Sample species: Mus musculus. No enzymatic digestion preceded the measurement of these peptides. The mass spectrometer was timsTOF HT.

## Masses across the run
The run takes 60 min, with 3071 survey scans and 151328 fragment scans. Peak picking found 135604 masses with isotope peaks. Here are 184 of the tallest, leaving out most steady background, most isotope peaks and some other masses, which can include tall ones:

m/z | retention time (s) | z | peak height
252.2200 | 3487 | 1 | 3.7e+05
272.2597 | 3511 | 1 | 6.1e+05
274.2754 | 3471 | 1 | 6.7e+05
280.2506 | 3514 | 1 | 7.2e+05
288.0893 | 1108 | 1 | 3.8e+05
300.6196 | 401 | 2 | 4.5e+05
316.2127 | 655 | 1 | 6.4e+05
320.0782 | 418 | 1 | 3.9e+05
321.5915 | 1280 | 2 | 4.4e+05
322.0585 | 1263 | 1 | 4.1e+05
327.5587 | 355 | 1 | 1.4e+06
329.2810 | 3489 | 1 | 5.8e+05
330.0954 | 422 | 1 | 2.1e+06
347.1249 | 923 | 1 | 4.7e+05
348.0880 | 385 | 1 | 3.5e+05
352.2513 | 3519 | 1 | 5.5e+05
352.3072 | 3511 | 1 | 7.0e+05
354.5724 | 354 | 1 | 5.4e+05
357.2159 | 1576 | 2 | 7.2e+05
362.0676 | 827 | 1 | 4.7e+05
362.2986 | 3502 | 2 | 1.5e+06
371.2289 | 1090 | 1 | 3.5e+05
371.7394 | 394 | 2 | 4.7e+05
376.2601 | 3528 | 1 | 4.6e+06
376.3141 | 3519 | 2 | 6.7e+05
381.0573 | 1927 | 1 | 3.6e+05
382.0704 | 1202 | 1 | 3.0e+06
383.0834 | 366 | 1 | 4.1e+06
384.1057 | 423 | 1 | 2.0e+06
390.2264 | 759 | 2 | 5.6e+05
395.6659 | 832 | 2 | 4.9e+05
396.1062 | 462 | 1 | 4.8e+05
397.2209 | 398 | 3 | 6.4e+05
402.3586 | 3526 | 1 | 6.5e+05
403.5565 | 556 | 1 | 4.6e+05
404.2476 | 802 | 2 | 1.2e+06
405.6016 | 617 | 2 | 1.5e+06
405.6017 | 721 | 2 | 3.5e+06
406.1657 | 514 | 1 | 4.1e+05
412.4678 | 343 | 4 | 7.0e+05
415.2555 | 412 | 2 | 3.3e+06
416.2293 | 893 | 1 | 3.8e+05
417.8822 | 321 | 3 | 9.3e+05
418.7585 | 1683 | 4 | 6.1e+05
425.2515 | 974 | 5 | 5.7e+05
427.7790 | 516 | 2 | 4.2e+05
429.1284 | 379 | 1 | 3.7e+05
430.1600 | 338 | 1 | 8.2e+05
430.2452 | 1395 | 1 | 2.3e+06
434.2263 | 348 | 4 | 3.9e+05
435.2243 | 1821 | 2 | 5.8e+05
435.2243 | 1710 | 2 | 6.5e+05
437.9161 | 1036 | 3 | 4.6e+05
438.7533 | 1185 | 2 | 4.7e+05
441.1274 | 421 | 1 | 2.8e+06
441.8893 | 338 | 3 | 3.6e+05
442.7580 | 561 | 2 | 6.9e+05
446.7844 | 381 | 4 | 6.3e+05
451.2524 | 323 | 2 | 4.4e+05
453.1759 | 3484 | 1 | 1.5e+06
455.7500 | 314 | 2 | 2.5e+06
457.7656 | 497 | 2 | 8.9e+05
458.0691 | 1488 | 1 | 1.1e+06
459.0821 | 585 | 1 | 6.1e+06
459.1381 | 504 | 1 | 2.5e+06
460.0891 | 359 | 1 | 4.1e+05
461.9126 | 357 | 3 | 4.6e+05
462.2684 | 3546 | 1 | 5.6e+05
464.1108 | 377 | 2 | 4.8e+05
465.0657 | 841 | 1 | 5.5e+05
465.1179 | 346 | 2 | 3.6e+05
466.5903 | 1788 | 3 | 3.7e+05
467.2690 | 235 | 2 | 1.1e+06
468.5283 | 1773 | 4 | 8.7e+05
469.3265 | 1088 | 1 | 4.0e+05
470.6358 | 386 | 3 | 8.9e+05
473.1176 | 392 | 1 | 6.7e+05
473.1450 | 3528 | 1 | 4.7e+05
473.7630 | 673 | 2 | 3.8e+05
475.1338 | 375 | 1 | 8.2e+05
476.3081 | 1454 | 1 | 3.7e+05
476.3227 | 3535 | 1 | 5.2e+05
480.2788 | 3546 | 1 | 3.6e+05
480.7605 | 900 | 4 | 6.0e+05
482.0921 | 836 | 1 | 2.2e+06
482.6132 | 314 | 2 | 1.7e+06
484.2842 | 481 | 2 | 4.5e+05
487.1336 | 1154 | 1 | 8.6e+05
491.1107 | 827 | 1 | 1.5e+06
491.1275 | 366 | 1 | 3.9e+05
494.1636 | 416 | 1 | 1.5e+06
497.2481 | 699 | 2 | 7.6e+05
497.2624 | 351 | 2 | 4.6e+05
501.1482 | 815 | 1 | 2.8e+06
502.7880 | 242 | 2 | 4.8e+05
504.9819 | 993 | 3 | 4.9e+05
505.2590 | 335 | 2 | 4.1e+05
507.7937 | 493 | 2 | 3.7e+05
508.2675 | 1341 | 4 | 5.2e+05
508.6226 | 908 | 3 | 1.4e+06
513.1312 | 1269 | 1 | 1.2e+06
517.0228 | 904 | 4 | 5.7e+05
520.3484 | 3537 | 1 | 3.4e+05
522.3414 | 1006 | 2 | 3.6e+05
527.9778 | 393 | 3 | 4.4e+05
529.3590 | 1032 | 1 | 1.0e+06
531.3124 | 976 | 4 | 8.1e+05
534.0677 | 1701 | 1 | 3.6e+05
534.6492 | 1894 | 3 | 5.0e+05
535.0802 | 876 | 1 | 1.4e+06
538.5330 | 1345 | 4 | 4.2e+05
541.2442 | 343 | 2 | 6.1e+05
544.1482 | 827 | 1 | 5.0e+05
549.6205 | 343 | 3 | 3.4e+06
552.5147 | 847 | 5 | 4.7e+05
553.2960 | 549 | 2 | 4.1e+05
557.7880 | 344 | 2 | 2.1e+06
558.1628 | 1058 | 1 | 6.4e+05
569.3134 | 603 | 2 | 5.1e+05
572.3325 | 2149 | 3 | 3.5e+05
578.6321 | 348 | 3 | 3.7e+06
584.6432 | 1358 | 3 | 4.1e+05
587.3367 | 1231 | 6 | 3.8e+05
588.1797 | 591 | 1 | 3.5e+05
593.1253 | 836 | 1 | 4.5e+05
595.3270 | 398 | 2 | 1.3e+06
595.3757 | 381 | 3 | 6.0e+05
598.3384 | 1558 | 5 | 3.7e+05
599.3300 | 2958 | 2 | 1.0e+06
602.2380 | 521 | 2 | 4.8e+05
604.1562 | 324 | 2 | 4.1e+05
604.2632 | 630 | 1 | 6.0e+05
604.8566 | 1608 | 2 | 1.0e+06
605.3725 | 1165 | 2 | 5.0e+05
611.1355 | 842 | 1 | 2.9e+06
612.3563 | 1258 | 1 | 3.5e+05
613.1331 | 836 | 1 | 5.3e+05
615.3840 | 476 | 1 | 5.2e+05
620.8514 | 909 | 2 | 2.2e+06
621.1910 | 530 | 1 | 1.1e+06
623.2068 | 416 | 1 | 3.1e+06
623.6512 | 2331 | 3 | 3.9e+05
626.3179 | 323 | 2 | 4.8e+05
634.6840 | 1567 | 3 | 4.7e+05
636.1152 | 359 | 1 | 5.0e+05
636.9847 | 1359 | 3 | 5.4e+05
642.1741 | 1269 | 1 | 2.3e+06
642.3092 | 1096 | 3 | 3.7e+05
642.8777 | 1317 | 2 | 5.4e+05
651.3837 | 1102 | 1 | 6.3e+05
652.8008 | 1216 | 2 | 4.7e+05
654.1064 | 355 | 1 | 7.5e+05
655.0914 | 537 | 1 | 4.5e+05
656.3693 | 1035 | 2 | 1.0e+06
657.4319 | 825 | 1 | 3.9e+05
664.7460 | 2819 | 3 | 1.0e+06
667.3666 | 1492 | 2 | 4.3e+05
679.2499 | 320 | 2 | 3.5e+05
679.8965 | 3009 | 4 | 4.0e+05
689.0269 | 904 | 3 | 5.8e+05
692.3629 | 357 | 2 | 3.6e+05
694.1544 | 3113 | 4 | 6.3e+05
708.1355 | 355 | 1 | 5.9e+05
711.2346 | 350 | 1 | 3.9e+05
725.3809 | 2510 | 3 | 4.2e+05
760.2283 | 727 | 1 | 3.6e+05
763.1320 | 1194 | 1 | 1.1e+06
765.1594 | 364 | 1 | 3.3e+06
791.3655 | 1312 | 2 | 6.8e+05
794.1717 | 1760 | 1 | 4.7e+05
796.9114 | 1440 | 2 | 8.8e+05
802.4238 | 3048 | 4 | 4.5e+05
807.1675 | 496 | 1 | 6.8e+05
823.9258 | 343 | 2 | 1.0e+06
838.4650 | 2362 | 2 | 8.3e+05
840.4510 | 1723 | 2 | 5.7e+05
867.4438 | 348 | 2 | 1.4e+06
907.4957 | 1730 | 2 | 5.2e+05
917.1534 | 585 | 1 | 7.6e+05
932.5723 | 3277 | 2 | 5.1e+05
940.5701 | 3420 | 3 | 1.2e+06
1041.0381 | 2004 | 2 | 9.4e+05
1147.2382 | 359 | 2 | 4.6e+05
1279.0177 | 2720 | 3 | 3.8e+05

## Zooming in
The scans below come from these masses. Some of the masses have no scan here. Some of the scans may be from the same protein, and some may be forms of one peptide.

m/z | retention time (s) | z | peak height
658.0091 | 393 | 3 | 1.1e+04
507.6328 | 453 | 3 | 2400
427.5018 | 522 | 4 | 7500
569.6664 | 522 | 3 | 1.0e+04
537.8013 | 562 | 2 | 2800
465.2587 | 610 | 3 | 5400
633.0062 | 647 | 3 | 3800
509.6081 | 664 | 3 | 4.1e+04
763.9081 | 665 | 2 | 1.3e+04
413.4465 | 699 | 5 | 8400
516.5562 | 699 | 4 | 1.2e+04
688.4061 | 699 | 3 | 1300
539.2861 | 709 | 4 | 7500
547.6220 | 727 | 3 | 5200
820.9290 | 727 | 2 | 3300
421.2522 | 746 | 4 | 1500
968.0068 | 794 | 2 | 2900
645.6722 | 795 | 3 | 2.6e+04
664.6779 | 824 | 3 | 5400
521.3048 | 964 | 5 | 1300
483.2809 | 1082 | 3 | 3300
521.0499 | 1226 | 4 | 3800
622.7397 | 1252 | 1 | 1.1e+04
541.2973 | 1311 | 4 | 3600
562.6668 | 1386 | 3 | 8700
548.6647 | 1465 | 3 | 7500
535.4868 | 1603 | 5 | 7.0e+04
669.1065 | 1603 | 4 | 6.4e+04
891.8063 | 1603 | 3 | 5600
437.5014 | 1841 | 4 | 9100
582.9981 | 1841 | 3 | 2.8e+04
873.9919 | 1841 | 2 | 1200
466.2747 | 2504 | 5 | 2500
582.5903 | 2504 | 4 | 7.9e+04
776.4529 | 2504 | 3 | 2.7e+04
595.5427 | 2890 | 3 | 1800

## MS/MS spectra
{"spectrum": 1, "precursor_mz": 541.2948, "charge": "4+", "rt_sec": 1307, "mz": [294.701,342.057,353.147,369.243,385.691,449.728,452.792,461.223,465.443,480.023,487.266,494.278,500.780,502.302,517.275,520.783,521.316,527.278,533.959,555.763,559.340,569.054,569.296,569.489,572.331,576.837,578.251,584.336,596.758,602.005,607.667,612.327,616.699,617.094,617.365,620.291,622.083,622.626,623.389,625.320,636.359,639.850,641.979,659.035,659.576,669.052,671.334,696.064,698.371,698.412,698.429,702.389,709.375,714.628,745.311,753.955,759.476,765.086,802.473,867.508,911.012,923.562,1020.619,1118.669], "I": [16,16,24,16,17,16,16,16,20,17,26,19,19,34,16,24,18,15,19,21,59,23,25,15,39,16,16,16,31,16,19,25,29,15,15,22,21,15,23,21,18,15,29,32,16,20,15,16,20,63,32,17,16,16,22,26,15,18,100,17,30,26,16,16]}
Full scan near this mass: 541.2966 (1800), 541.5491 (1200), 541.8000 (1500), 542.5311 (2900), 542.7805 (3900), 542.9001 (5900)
Likeliest peptide: STGPSEPGGFKPPPKPVIVDR
Conf.: fairly confident, 90%
From: Large ribosomal subunit protein bL19m (Mrpl19, Q9D338)
Fragment ions: 480.023 (y18^4), 487.266 (internal PGGFK), 494.278 (y19^4), 502.302 (y4), 559.340 (y10^2), 584.336 (y5-17), 623.389 (y11^2), 698.412 (y6), 753.955 (y14^2), 802.473 (y15^2), 923.562 (y8), 1020.619 (y9)

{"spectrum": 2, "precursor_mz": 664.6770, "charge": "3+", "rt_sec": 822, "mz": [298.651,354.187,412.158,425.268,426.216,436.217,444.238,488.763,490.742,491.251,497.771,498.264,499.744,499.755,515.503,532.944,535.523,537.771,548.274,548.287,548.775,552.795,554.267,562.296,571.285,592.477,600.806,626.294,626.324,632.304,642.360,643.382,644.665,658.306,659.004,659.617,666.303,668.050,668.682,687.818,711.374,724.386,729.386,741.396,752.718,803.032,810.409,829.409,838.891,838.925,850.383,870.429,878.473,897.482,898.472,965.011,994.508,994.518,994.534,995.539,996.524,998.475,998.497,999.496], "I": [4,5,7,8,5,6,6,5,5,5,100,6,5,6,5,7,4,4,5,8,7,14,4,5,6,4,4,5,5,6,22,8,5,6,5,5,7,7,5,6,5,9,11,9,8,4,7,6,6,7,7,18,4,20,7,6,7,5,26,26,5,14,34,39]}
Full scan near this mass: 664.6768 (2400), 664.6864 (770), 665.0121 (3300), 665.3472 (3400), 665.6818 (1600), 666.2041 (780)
Likeliest peptide: STKPQAQEQPPASPEALRG
Conf.: fairly confident, 90%
From: Proline dehydrogenase 1, mitochondrial (Prodh, Q9WU79)
Fragment ions: 298.651 (b6-17^2), 488.763 (y10-18^2), 490.742 (b9-18^2), 497.771 (y10^2), 499.744 (b9^2), 548.274 (b10^2), 548.775 (b10^2 13C), 552.795 (y11-18^2), 626.324 (y12^2), 642.360 (y6), 659.004 (p-17^3), 711.374 (y7-18), 729.386 (y7), 741.396 (b7), 829.409 (y16-18^2), 870.429 (b8), 897.482 (y9), 994.534 (y10), 995.539 (y10 13C), 998.497 (b9), 999.496 (b9 13C)

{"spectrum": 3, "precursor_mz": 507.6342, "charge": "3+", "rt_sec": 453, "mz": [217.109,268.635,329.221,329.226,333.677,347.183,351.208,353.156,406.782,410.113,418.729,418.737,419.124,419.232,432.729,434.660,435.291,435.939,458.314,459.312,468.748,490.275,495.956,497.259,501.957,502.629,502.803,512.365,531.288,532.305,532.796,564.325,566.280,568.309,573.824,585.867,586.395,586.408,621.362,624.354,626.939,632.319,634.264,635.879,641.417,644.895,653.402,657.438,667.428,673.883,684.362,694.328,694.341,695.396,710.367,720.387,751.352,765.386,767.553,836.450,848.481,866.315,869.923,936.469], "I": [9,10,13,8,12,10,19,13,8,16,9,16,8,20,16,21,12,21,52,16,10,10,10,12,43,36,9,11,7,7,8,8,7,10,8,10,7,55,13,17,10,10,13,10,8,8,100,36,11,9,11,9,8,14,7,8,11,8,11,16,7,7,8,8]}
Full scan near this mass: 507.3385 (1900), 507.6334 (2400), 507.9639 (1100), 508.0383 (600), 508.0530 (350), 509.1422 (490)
Likeliest peptide: SQHRGQGIAKALVR
Conf.: confident, 99%
From: N-acetyltransferase family 8 member 2 (Nat8f2, Q8CHQ9) (or a close relative)
Fragment ions: 329.226 (y6^2), 353.156 (b3), 432.729 (b8^2), 435.939 (y12^3), 458.314 (y4), 501.957 (p-17^3), 566.280 (b5), 586.408 (y5), 624.354 (b12^2), 644.895 (y12-17^2), 653.402 (y12^2), 657.438 (y6), 673.883 (b13^2), 694.341 (b6), 751.352 (b7)

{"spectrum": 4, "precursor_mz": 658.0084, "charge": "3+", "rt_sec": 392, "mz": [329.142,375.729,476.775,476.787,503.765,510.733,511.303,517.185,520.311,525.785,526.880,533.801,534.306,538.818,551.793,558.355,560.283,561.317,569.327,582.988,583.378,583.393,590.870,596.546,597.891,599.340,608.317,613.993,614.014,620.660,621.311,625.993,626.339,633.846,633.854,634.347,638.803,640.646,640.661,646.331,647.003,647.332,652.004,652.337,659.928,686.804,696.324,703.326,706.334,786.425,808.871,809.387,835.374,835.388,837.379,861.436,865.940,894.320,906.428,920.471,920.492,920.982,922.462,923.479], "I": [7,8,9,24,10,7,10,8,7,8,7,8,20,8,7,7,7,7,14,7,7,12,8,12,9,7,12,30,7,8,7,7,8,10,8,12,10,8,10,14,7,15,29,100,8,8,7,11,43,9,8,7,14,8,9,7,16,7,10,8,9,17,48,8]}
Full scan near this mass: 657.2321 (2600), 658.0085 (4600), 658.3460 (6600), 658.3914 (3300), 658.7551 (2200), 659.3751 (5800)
Likeliest peptide: KNLKVPSGQNAETQKTDN
Conf.: fairly confident, 90%
From: N-alpha-acetyltransferase 50 (Naa50, Q6PGB6)
Fragment ions: 375.729 (b7-17^2), 476.787 (b9^2), 510.733 (y9^2), 533.801 (b10^2), 569.327 (b11^2), 583.393 (b5), 633.846 (b12^2), 634.347 (b12^2 13C), 652.004 (p-18^3), 652.337 (p-17^3), 686.804 (y13-17^2), 706.334 (y6), 835.374 (y7), 906.428 (y8), 920.492 (b17^2), 922.462 (y17^2)

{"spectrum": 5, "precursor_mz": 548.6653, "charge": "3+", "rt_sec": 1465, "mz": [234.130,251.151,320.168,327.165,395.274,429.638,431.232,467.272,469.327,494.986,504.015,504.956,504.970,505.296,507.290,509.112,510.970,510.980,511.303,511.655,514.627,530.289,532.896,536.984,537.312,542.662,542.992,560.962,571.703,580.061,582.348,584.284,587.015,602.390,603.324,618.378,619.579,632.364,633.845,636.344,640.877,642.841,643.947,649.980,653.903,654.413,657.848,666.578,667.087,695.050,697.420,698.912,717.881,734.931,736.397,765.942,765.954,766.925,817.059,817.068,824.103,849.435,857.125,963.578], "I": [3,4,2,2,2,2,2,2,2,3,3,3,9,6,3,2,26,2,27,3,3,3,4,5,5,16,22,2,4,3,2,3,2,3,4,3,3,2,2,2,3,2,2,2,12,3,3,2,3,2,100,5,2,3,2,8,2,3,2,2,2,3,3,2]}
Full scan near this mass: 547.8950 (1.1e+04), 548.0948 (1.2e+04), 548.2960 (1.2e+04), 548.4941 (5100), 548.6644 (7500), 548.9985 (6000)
Likeliest peptide: IHLAFVNIIIIYCI-[Amidated]
Conf.: leaning, 80%
Close rivals: anything else (doubtful, 20%)
From: Vomeronasal type-1 receptor (Vmn1r202, Q8R259), if the peptide is right
Fragment ions: 234.130 (y2), 251.151 (b2), 510.970 (y13^3), 511.303 (b9^2), 542.662 (p-18^3), 542.992 (p-17^3), 582.348 (b5), 697.420 (b12-17^2), 765.942 (y13^2), 963.578 (y8)

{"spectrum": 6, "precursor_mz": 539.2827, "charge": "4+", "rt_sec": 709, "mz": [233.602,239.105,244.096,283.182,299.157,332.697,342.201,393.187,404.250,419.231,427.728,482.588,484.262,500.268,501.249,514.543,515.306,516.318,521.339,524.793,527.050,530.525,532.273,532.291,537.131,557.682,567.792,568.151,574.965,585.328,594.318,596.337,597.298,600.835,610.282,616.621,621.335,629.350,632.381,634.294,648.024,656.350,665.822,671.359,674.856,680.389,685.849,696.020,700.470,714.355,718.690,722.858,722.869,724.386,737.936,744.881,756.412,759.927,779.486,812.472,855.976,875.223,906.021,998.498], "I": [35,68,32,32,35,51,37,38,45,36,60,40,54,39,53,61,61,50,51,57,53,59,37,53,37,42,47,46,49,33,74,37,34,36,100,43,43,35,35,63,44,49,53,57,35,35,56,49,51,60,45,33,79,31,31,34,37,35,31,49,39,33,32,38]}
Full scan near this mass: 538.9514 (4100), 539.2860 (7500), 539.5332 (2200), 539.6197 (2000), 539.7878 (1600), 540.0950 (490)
Likeliest peptide: QEKNPLPSKETIEQEKQAG
Conf.: tentative, 45%
Close rivals: anything else (tentative, 55%)
From: Thymosin beta-4 (Tmsb4x, P20065), if the peptide is right
Fragment ions: 299.157 (b5^2), 532.273 (y5), 567.792 (b10-17^2), 597.298 (b5), 665.822 (y12-17^2), 674.856 (b12-17^2), 714.355 (y13-17^2), 722.869 (y13^2)

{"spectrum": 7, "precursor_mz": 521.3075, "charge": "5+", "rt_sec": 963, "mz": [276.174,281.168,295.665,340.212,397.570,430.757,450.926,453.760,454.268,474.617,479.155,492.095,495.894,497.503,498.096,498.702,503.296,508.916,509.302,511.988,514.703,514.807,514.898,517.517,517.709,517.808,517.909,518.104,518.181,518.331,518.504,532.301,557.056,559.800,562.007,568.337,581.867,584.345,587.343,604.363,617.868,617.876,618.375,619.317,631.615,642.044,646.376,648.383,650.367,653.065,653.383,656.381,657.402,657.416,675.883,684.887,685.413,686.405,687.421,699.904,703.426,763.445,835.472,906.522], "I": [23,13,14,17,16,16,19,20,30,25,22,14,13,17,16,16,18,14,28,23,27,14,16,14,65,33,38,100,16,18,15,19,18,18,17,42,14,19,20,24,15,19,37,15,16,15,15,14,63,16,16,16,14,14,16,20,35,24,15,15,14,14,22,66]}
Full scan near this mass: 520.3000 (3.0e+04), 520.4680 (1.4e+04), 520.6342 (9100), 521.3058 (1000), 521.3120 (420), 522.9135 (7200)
Likeliest peptide: EKYKPFKGVKYVTKAGKFQVRT
Conf.: fairly confident, 90%
From: AP-3 complex subunit mu-1 (Ap3m1, Q9JKC8)
Fragment ions: 453.760 (y8^2), 503.296 (y4), 509.302 (y13^3), 517.709 (p-18^5), 517.808 (y9^2), 517.909 (p-18^5 13C), 568.337 (y10^2), 617.868 (y11^2), 650.367 (y5), 675.883 (b11-18^2), 684.887 (b11^2), 685.413 (y18^3), 763.445 (y13^2), 835.472 (y7), 906.522 (y8)

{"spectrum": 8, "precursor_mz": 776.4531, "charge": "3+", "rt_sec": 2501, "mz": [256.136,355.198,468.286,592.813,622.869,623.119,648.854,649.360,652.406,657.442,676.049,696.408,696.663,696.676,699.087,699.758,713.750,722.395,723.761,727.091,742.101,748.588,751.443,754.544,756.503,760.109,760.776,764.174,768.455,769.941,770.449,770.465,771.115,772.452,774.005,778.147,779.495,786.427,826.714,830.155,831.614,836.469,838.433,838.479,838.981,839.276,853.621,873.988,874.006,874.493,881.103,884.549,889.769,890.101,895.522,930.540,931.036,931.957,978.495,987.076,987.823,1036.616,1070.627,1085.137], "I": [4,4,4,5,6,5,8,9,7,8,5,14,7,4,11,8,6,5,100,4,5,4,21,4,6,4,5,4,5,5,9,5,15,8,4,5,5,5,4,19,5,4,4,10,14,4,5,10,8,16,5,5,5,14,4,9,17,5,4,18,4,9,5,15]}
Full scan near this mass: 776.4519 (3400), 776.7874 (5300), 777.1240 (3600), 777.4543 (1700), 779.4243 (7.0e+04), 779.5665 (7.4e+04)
Likeliest peptide: ASPVLLAHHEQLFQVARKLLG
Conf.: confident, 99%
From: Proline dehydrogenase 1, mitochondrial (Prodh, Q9WU79)
Fragment ions: 355.198 (b4), 468.286 (b5), 648.854 (b12^2), 649.360 (b12^2 13C), 652.406 (b7), 657.442 (y6), 722.395 (b13^2), 723.761 (y19^3), 756.503 (y7), 769.941 (y13^2), 770.449 (p-18^3), 786.427 (b14^2), 838.479 (y14^2), 838.981 (y14^2 13C), 873.988 (y15^2), 874.493 (y15^2 13C), 930.540 (y16^2), 931.036 (y16^2 13C), 987.076 (y17^2), 1036.616 (y18^2), 1085.137 (y19^2)

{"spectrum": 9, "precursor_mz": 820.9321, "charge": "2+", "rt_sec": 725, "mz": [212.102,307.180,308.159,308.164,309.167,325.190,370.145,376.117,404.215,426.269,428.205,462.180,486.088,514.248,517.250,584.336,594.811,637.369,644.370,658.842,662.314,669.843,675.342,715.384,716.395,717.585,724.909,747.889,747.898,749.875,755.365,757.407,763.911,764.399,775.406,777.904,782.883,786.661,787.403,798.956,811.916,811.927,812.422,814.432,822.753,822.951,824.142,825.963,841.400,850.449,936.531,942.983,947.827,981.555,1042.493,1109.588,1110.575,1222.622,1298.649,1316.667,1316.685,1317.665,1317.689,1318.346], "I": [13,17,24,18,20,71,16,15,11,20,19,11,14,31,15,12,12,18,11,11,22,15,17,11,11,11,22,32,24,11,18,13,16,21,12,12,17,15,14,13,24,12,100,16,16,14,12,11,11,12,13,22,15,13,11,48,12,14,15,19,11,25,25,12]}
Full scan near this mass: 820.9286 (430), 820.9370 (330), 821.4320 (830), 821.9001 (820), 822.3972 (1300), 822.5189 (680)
Likeliest peptide: NPLPSKETIEQEKQ
Conf.: confident, 99%
From: Thymosin beta-4 (Tmsb4x, P20065)
Fragment ions: 212.102 (b2), 307.180 (b3-18), 308.159 (b3-17), 325.190 (b3), 404.215 (y3), 637.369 (b6), 658.842 (y11^2), 675.342 (b12-17^2), 715.384 (y12^2), 747.889 (b13^2), 763.911 (y13^2), 811.927 (p-18^2), 812.422 (p-17^2), 1109.588 (b10), 1298.649 (y11-18), 1316.667 (y11), 1317.665 (y11 13C)

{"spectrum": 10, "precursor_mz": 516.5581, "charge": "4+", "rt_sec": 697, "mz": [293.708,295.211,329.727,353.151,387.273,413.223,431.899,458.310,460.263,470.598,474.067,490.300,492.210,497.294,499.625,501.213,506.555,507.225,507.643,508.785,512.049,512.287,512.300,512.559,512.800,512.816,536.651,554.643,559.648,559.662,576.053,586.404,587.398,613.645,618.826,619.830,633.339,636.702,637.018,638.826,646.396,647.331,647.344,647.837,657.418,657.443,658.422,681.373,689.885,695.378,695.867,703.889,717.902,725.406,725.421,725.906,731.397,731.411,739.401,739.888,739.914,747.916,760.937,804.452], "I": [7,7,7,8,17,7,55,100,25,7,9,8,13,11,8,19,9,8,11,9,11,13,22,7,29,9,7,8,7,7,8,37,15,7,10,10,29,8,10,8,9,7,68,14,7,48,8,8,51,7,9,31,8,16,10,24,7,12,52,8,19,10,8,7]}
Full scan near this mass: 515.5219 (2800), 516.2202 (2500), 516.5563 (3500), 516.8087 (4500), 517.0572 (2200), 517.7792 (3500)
Compared with scan 3, the neutral mass is about 542.32 Da heavier. The peaks in common include scan 3's y4, y5 and y6. Shifted by that mass, divided by the ion's charge: scan 3's b8^2 to 703.889 (b13^2 here).
Likeliest peptide: RLSVSSQHRGQGIAKALVR
Conf.: fairly confident, 90%
From: N-acetyltransferase family 8 member 2 (Nat8f2, Q8CHQ9)
Fragment ions: 293.708 (y5^2), 387.273 (y3), 431.899 (b12^3), 458.310 (y4), 512.049 (p-18^4), 512.300 (p-17^4), 536.651 (y15^3), 559.648 (b16^3), 586.404 (y5), 618.826 (b11^2), 638.826 (b12-17^2), 647.344 (b12^2), 657.443 (y6), 695.378 (b13-17^2), 703.889 (b13^2), 739.401 (b14^2), 760.937 (y14^2), 804.452 (y15^2)

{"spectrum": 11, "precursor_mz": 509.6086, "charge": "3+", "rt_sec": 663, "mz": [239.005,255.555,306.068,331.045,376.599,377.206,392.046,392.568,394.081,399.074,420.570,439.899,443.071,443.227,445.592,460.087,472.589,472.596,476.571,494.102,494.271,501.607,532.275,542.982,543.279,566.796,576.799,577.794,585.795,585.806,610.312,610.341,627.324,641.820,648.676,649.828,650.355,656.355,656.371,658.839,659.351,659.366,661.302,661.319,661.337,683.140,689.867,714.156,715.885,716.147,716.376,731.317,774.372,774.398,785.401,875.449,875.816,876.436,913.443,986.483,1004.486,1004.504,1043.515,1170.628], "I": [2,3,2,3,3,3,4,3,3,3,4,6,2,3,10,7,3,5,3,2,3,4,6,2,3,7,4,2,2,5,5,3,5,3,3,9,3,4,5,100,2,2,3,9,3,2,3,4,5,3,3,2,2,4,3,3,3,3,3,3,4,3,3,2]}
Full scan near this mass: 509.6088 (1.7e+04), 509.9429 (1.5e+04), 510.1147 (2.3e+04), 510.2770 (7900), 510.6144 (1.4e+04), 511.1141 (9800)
Likeliest peptide: PLPSKETIEQEKQ
Conf.: confident, 99%
From: Thymosin beta-4 (Tmsb4x, P20065)
Fragment ions: 377.206 (b7^2), 532.275 (y4), 543.279 (internal PSKET), 566.796 (y9^2), 610.312 (y10^2), 649.828 (y11-18^2), 658.839 (y11^2), 661.319 (y5), 774.398 (y6), 875.449 (y7), 986.483 (y8-18), 1004.486 (y8)

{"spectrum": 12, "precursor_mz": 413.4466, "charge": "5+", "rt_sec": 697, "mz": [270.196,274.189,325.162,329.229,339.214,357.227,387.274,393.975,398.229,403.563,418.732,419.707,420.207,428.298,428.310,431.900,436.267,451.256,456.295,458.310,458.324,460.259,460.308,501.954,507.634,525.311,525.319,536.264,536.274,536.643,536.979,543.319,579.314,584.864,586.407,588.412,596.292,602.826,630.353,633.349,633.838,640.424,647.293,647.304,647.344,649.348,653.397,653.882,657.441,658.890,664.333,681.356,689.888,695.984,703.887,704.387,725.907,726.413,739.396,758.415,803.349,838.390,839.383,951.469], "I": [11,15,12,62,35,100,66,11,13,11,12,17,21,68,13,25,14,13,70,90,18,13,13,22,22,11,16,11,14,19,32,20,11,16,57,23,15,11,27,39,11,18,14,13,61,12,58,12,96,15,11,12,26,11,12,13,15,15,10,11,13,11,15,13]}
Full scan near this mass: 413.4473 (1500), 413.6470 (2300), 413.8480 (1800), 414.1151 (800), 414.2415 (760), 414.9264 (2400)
Same neutral mass as scan 10, in a different charge state and at about the same time. The peaks in common include that scan's b12^3, b13^2, b14^2, y3, y4, y5, y6 and y15^3.
Likeliest peptide: RLSVSSQHRGQGIAKALVR
Conf.: confident, 99%
From: N-acetyltransferase family 8 member 2 (Nat8f2, Q8CHQ9)
Fragment ions: 270.196 (b2), 274.189 (y2), 329.229 (y6^2), 339.214 (b3-18), 357.227 (b3), 387.274 (y3), 428.298 (a4), 431.900 (b12^3), 456.295 (b4), 458.310 (y4), 507.634 (y14^3), 525.311 (b5-18), 536.643 (y15^3), 536.979 (y15^3 13C), 543.319 (b5), 584.864 (y11^2), 586.407 (y5), 630.353 (b6), 640.424 (y6-17), 647.344 (b12^2), 653.397 (y12^2), 657.441 (y6), 703.887 (b13^2), 704.387 (b13^2 13C), 739.396 (b14^2), 758.415 (b7)

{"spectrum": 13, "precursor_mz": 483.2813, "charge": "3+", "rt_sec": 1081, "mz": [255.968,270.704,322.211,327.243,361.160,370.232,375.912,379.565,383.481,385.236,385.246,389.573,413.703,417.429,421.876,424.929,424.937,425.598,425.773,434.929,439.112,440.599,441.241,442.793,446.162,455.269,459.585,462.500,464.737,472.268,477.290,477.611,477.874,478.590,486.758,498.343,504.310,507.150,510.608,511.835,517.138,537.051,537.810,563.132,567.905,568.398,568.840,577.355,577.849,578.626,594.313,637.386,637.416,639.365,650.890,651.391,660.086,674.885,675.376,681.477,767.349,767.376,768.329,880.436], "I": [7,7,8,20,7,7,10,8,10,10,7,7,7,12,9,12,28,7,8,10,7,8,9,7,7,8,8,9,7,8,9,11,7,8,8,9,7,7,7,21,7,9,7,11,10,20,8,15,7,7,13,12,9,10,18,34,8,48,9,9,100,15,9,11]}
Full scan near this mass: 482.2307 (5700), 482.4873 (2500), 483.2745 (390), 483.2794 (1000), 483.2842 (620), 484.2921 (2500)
Likeliest peptide: VARKLLGQRMFE
Conf.: confident, 99%
From: Proline dehydrogenase 1, mitochondrial (Prodh, Q9WU79)
Fragment ions: 477.611 (p-17^3), 511.835 (b9^2), 568.398 (b5), 568.840 (b10-17^2), 577.355 (b10^2), 639.365 (y10^2), 650.890 (b11^2), 674.885 (y11^2), 681.477 (b6), 767.349 (y6), 880.436 (y7)

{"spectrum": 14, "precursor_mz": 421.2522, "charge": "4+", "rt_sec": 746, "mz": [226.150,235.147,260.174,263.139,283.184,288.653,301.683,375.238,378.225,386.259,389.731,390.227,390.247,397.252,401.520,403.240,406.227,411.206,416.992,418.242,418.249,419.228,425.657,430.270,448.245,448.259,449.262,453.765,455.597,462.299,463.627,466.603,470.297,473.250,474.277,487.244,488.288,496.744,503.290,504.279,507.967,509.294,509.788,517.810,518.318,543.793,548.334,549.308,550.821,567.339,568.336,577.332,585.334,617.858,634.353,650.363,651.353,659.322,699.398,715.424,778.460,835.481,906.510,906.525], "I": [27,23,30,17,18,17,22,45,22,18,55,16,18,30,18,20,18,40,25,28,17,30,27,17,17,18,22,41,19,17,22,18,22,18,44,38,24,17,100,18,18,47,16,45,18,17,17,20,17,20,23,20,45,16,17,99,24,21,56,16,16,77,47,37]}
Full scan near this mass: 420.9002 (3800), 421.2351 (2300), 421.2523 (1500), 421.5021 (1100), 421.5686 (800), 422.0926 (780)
Relative to scan 7, the neutral mass is about 920.52 Da lighter. The peaks in common include scan 7's y5, y7, y8, y8^2, y9^2, y10^2, y11^2 and y13^3.
Likeliest peptide: GVKYVTKAGKFQVRT
Conf.: confident, 99%
From: AP-3 complex subunit mu-1 (Ap3m1, Q9JKC8)
Fragment ions: 263.139 (internal YV), 375.238 (y3), 389.731 (y6^2), 416.992 (p-17^4), 418.242 (y7^2), 448.259 (b4), 453.765 (y8^2), 466.603 (y12^3), 503.290 (y4), 509.294 (y13^3), 517.810 (y9^2), 568.336 (y10^2), 617.858 (y11^2), 650.363 (y5), 699.398 (y12^2), 778.460 (y6), 835.481 (y7), 906.510 (y8)

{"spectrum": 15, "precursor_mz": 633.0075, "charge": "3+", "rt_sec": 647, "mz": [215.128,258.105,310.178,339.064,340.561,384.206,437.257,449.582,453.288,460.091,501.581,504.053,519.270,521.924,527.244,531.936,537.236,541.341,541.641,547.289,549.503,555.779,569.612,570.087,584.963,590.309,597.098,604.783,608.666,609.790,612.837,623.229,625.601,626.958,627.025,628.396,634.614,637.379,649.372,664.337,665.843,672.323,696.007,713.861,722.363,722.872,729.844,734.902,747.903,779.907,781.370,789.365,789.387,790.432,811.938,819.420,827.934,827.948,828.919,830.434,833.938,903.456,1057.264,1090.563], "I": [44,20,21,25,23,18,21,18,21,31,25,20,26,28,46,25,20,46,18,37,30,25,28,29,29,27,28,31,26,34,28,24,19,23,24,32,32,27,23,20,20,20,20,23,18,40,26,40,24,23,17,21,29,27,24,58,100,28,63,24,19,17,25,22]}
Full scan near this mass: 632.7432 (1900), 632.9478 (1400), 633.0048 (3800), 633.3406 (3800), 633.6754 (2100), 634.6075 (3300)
Likeliest peptide: KNPLPSKETIEQEKQAG
Conf.: fairly confident, 90%
From: Thymosin beta-4 (Tmsb4x, P20065)
Fragment ions: 258.105 (y3-17), 310.178 (b6-18^2), 453.288 (b4), 590.309 (y16^3), 637.379 (b6), 665.843 (y12-17^2), 713.861 (y13-18^2), 722.872 (y13^2), 747.903 (b13^2), 789.365 (y7), 811.938 (b14^2), 819.420 (y15-17^2), 827.934 (y15^2)

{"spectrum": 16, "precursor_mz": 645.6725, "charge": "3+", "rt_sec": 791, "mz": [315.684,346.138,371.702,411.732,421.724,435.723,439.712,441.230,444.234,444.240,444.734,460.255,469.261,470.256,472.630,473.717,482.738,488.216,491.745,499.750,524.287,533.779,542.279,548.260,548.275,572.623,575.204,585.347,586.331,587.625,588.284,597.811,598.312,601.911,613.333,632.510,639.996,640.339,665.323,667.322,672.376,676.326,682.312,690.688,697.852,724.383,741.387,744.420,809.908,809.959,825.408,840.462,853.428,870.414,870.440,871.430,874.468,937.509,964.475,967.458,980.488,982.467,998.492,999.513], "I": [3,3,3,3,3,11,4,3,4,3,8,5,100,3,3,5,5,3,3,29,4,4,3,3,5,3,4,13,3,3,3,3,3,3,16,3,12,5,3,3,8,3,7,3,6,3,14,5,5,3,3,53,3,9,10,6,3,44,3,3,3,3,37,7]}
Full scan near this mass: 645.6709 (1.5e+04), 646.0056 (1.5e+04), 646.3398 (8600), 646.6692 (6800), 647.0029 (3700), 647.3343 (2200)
Compared with scan 2, the neutral mass is about 57.01 Da lighter. Recurring here: that scan's b7, b8, b9, b9^2 and b10^2. Moved by the same mass, divided by the ion's charge: scan 2's y6 to 585.347 (y5 here), y7 to 672.376 (y6 here), y9 to 840.462 (y8 here), y10 to 937.509 (y9 here), y10^2 to 469.261 (y9^2 here).
Likeliest peptide: STKPQAQEQPPASPEALR
Conf.: fairly confident, 90%
From: Proline dehydrogenase 1, mitochondrial (Prodh, Q9WU79)
Fragment ions: 411.732 (y8-18^2), 435.723 (b8^2), 460.255 (y9-18^2), 469.261 (y9^2), 499.750 (b9^2), 524.287 (b5-18), 548.275 (b10^2), 585.347 (y5), 588.284 (b11-17^2), 597.811 (y11^2), 598.312 (y11^2 13C), 613.333 (b6), 639.996 (p-17^3), 667.322 (b13-17^2), 672.376 (y6), 741.387 (b7), 809.908 (y15^2), 840.462 (y8), 870.440 (b8), 937.509 (y9), 980.488 (b9-18), 998.492 (b9)

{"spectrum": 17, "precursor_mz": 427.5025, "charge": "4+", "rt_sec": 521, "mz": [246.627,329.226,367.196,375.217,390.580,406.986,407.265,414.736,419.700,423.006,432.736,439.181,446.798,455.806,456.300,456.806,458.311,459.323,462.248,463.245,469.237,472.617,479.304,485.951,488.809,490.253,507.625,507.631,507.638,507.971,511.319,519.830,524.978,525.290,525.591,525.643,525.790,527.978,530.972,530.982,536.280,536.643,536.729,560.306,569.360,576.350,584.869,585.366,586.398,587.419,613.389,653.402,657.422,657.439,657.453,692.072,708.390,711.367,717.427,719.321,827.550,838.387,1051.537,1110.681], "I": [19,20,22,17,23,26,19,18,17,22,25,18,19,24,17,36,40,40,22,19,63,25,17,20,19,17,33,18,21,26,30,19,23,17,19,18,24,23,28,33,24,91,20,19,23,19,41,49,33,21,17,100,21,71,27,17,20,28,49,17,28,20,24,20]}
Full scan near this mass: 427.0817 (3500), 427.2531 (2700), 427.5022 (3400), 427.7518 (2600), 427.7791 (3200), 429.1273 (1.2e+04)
Compared with scan 3, the neutral mass is about 186.10 Da heavier. The peaks in common include that scan's y4, y5, y6, y6^2 and y12^2.
Likeliest peptide: VSSQHRGQGIAKALVR
Conf.: confident, 99%
From: N-acetyltransferase family 8 member 2 (Nat8f2, Q8CHQ9) (or a close relative)
Fragment ions: 329.226 (y6^2), 458.311 (y4), 469.237 (b9^2), 507.631 (y14^3), 536.643 (y15^3), 576.350 (y11-17^2), 584.869 (y11^2), 585.366 (y11^2 13C), 586.398 (y5), 653.402 (y12^2), 657.439 (y6), 708.390 (b14-18^2), 717.427 (y13^2), 827.550 (y8)

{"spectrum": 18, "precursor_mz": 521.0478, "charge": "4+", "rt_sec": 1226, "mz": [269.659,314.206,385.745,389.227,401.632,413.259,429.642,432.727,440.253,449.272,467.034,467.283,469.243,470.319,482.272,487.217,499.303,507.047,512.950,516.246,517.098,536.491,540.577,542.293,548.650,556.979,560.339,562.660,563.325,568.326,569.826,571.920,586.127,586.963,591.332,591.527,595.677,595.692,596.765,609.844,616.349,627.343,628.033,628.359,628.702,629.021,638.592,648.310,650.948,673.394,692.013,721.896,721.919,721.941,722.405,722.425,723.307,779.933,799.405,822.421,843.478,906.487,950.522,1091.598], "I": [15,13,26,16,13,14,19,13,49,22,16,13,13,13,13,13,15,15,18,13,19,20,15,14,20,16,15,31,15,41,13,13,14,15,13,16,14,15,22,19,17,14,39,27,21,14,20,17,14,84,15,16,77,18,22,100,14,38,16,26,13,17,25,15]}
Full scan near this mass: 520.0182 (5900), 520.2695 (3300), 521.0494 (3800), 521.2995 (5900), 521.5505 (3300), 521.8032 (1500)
Likeliest peptide: AQPVKDPPLGKKQMQLFR
Conf.: confident, 99%
From: N-acetyltransferase family 8 member 2 (Nat8f2, Q8CHQ9)
Fragment ions: 440.253 (internal PVKD), 449.272 (y11^3), 562.660 (y14^3), 563.325 (y4), 568.326 (y9^2), 595.677 (y15^3), 616.349 (y10-17^2), 628.033 (y16^3), 673.394 (y11^2), 721.919 (y12^2), 722.425 (y12^2 13C), 822.421 (y6), 843.478 (y14^2), 950.522 (y7)

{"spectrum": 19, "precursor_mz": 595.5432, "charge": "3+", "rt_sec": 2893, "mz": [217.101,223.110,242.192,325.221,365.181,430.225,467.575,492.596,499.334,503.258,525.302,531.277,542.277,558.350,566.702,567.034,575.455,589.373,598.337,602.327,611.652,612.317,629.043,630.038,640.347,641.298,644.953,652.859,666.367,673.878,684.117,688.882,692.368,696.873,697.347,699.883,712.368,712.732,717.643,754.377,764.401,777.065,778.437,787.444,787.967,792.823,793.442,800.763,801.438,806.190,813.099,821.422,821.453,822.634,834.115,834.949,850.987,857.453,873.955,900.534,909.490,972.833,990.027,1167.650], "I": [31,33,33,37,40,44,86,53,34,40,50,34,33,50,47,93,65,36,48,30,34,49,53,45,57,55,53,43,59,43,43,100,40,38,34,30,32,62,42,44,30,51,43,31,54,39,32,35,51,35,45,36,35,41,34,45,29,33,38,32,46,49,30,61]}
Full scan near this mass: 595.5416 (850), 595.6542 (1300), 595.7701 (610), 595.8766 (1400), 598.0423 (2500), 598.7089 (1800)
Likeliest peptide: no peptide assigned

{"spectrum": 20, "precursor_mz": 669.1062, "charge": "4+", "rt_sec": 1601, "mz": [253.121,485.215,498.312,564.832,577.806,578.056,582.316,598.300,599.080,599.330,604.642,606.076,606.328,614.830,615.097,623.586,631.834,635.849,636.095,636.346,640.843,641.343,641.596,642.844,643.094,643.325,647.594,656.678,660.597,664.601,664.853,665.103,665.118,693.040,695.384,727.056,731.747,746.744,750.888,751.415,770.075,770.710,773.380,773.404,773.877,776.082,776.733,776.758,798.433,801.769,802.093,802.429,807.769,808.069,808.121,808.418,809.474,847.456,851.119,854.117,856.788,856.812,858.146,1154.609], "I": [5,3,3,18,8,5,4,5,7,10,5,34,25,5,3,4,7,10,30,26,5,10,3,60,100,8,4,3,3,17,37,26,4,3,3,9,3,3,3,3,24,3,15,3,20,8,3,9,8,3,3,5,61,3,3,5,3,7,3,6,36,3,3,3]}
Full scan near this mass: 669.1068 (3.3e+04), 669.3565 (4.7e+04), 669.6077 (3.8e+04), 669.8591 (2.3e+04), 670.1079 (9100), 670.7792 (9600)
Likeliest peptide: [Acetyl]-AAYHIRQYQEKDHKRVLELFS
Conf.: fairly confident, 90%
From: N-acetyltransferase family 8 member 2 (Nat8f2, Q8CHQ9)
Fragment ions: 253.121 (y2), 485.215 (b4), 564.832 (y9^2), 582.316 (y18^4), 598.300 (b5), 640.843 (y20^4), 664.601 (p-18^4), 664.853 (p-17^4), 665.103 (p-17^4 13C), 727.056 (b17^3), 770.075 (b18^3), 773.380 (b12^2), 773.877 (b12^2 13C), 776.082 (y18^3), 807.769 (b19^3), 854.117 (y20^3), 856.788 (b20^3), 1154.609 (b18^2)

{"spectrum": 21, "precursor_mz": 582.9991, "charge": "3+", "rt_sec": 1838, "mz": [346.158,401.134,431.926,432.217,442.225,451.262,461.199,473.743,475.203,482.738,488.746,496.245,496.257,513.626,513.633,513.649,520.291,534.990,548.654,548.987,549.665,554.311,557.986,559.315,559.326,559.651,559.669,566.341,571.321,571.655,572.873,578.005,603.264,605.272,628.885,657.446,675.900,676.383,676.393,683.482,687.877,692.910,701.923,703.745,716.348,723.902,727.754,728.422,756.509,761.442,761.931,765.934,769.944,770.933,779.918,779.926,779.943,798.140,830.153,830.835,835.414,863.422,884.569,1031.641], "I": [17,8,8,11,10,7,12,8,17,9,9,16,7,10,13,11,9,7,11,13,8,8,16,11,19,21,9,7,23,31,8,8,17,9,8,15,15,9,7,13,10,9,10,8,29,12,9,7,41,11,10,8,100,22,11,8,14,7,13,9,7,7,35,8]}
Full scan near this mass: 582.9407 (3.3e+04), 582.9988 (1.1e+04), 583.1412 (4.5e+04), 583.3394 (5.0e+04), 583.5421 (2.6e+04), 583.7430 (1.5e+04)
Relative to scan 8, this peptide measures about 580.36 Da lighter. Shared peaks include that scan's y6, y7 and y13^2. Moved by the same mass, divided by the ion's charge: scan 8's b13^2 to 432.217 (b7^2 here), b14^2 to 496.245 (b8^2 here).
Likeliest peptide: AHHEQLFQVARKLLG
Conf.: confident, 99%
From: Proline dehydrogenase 1, mitochondrial (Prodh, Q9WU79)
Fragment ions: 346.158 (b3), 432.217 (b7^2), 475.203 (b4), 496.245 (b8^2), 513.633 (y13^3), 559.315 (y14^3), 559.651 (y14^3 13C), 572.873 (y10^2), 603.264 (b5), 657.446 (y6), 692.910 (y12-17^2), 716.348 (b6), 756.509 (y7), 761.442 (y13-17^2), 769.944 (y13^2), 770.933 (b13-18^2), 779.926 (b13^2), 863.422 (b7), 884.569 (y8), 1031.641 (y9)

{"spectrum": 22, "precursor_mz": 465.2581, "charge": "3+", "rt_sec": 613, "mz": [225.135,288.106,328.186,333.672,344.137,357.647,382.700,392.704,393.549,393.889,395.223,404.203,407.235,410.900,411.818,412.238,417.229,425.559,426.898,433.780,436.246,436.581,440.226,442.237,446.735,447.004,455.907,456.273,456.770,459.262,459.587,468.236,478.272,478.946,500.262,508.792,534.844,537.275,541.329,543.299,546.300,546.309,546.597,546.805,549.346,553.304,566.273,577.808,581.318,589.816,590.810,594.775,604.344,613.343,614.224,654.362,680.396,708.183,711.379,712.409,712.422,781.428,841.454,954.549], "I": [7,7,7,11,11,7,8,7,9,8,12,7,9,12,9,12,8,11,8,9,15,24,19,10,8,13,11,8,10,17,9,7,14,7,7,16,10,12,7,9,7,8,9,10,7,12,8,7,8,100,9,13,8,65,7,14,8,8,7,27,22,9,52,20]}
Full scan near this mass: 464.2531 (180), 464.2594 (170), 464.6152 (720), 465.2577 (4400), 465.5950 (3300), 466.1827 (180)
Likeliest peptide: SKSHIEVFKRY
Conf.: confident, 99%
From: Alpha-N-acetylgalactosaminidase (Naga, Q9QWR8)
Fragment ions: 382.700 (b7-17^2), 393.549 (y9^3), 436.246 (y10^3), 440.226 (b4), 459.587 (p-17^3), 546.300 (y8^2), 546.805 (y8^2 13C), 553.304 (b5), 589.816 (y9^2), 613.343 (y4), 712.409 (y5), 781.428 (b7), 841.454 (y6), 954.549 (y7)

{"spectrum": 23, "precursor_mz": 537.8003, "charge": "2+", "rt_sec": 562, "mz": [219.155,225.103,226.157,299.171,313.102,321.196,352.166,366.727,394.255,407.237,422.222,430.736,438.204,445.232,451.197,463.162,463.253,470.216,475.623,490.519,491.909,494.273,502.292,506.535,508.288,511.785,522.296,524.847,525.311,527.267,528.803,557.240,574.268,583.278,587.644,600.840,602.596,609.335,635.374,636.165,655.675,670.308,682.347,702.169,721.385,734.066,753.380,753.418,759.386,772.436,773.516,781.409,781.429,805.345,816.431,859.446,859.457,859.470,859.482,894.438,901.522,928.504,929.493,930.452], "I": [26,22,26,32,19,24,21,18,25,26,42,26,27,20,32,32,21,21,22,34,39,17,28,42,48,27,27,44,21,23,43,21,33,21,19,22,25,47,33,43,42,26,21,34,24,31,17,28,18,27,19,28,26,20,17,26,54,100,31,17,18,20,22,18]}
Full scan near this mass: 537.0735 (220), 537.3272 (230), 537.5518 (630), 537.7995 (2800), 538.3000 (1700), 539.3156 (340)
Relative to scan 22, this peptide measures about 319.17 Da lighter. Shared peaks include that scan's b7. Shifted by that mass: scan 22's y6 to 522.296 (y4 here), y7 to 635.374 (y5 here).
Likeliest peptide: SKSHIEVFK
Conf.: confident, 99%
From: Alpha-N-acetylgalactosaminidase (Naga, Q9QWR8)
Fragment ions: 422.222 (b4-18), 522.296 (y4), 528.803 (p-18^2), 635.374 (y5), 682.347 (b6), 772.436 (y6), 781.429 (b7), 859.470 (y7), 928.504 (b8)

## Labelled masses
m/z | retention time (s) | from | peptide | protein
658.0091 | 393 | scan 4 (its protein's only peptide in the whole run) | KNLKVPSGQNAETQKTDN | Naa50 (rests on one peptide)
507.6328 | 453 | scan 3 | SQHRGQGIAKALVR | Nat8f2 (or a close relative)
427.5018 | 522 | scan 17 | VSSQHRGQGIAKALVR | Nat8f2 (or a close relative)
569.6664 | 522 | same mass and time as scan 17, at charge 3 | VSSQHRGQGIAKALVR | Nat8f2 (or a close relative)
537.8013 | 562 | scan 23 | SKSHIEVFK | Naga
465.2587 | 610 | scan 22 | SKSHIEVFKRY | Naga
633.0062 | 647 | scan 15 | KNPLPSKETIEQEKQAG | Tmsb4x
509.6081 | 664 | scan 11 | PLPSKETIEQEKQ | Tmsb4x
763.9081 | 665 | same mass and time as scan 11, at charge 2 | PLPSKETIEQEKQ | Tmsb4x
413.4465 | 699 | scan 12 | RLSVSSQHRGQGIAKALVR | Nat8f2
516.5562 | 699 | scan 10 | RLSVSSQHRGQGIAKALVR | Nat8f2
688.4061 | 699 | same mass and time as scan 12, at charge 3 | RLSVSSQHRGQGIAKALVR | Nat8f2
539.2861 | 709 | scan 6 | QEKNPLPSKETIEQEKQAG (only a guess) | Tmsb4x, if the peptide is right
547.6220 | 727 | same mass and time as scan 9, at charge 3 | NPLPSKETIEQEKQ | Tmsb4x
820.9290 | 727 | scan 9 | NPLPSKETIEQEKQ | Tmsb4x
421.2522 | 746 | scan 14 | GVKYVTKAGKFQVRT | Ap3m1
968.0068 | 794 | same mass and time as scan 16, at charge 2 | STKPQAQEQPPASPEALR | Prodh
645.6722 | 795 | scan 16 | STKPQAQEQPPASPEALR | Prodh
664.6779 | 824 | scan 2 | STKPQAQEQPPASPEALRG | Prodh
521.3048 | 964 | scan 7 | EKYKPFKGVKYVTKAGKFQVRT | Ap3m1
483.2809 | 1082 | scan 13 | VARKLLGQRMFE | Prodh
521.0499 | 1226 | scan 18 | AQPVKDPPLGKKQMQLFR | Nat8f2
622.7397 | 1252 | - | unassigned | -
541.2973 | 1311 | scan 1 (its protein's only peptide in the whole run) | STGPSEPGGFKPPPKPVIVDR | Mrpl19 (rests on one peptide)
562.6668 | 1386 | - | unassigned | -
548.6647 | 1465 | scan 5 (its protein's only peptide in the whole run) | IHLAFVNIIIIYCI-[Amidated] (uncertain) | Vmn1r202, if the peptide is right (rests on one peptide)
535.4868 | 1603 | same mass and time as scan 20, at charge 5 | [Acetyl]-AAYHIRQYQEKDHKRVLELFS | Nat8f2
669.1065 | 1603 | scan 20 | [Acetyl]-AAYHIRQYQEKDHKRVLELFS | Nat8f2
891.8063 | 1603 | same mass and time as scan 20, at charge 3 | [Acetyl]-AAYHIRQYQEKDHKRVLELFS | Nat8f2
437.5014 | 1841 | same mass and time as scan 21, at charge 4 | AHHEQLFQVARKLLG | Prodh
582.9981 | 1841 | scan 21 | AHHEQLFQVARKLLG | Prodh
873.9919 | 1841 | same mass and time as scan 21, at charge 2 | AHHEQLFQVARKLLG | Prodh
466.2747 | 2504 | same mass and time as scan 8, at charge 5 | ASPVLLAHHEQLFQVARKLLG | Prodh
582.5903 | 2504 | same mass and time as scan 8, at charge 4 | ASPVLLAHHEQLFQVARKLLG | Prodh
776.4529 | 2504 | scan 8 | ASPVLLAHHEQLFQVARKLLG | Prodh
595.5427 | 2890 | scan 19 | unassigned | -

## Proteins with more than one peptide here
- Scans 2, 8, 13, 16 and 21: 5 peptides of Proline dehydrogenase 1, mitochondrial (Prodh, Q9WU79). These scans cover residues 20-38 and 80-105 of its 599 residues.
- Scans 3, 10, 12, 17, 18 and 20: 5 peptides of N-acetyltransferase family 8 member 2 (Nat8f2, Q8CHQ9). These scans cover residues 2-22 and 123-158 of its 238 residues. 2 of the peptides could also come from a close relative.
- Scans 7 and 14: 2 peptides of AP-3 complex subunit mu-1 (Ap3m1, Q9JKC8). These scans cover residues 397-418 of its 418 residues.
- Scans 9, 11 and 15: 3 peptides of Thymosin beta-4 (Tmsb4x, P20065). These scans cover residues 32-48 of its 50 residues. Scan 6 may belong here too.
- Scans 22 and 23: 2 peptides of Alpha-N-acetylgalactosaminidase (Naga, Q9QWR8). These scans cover residues 320-330 of its 415 residues.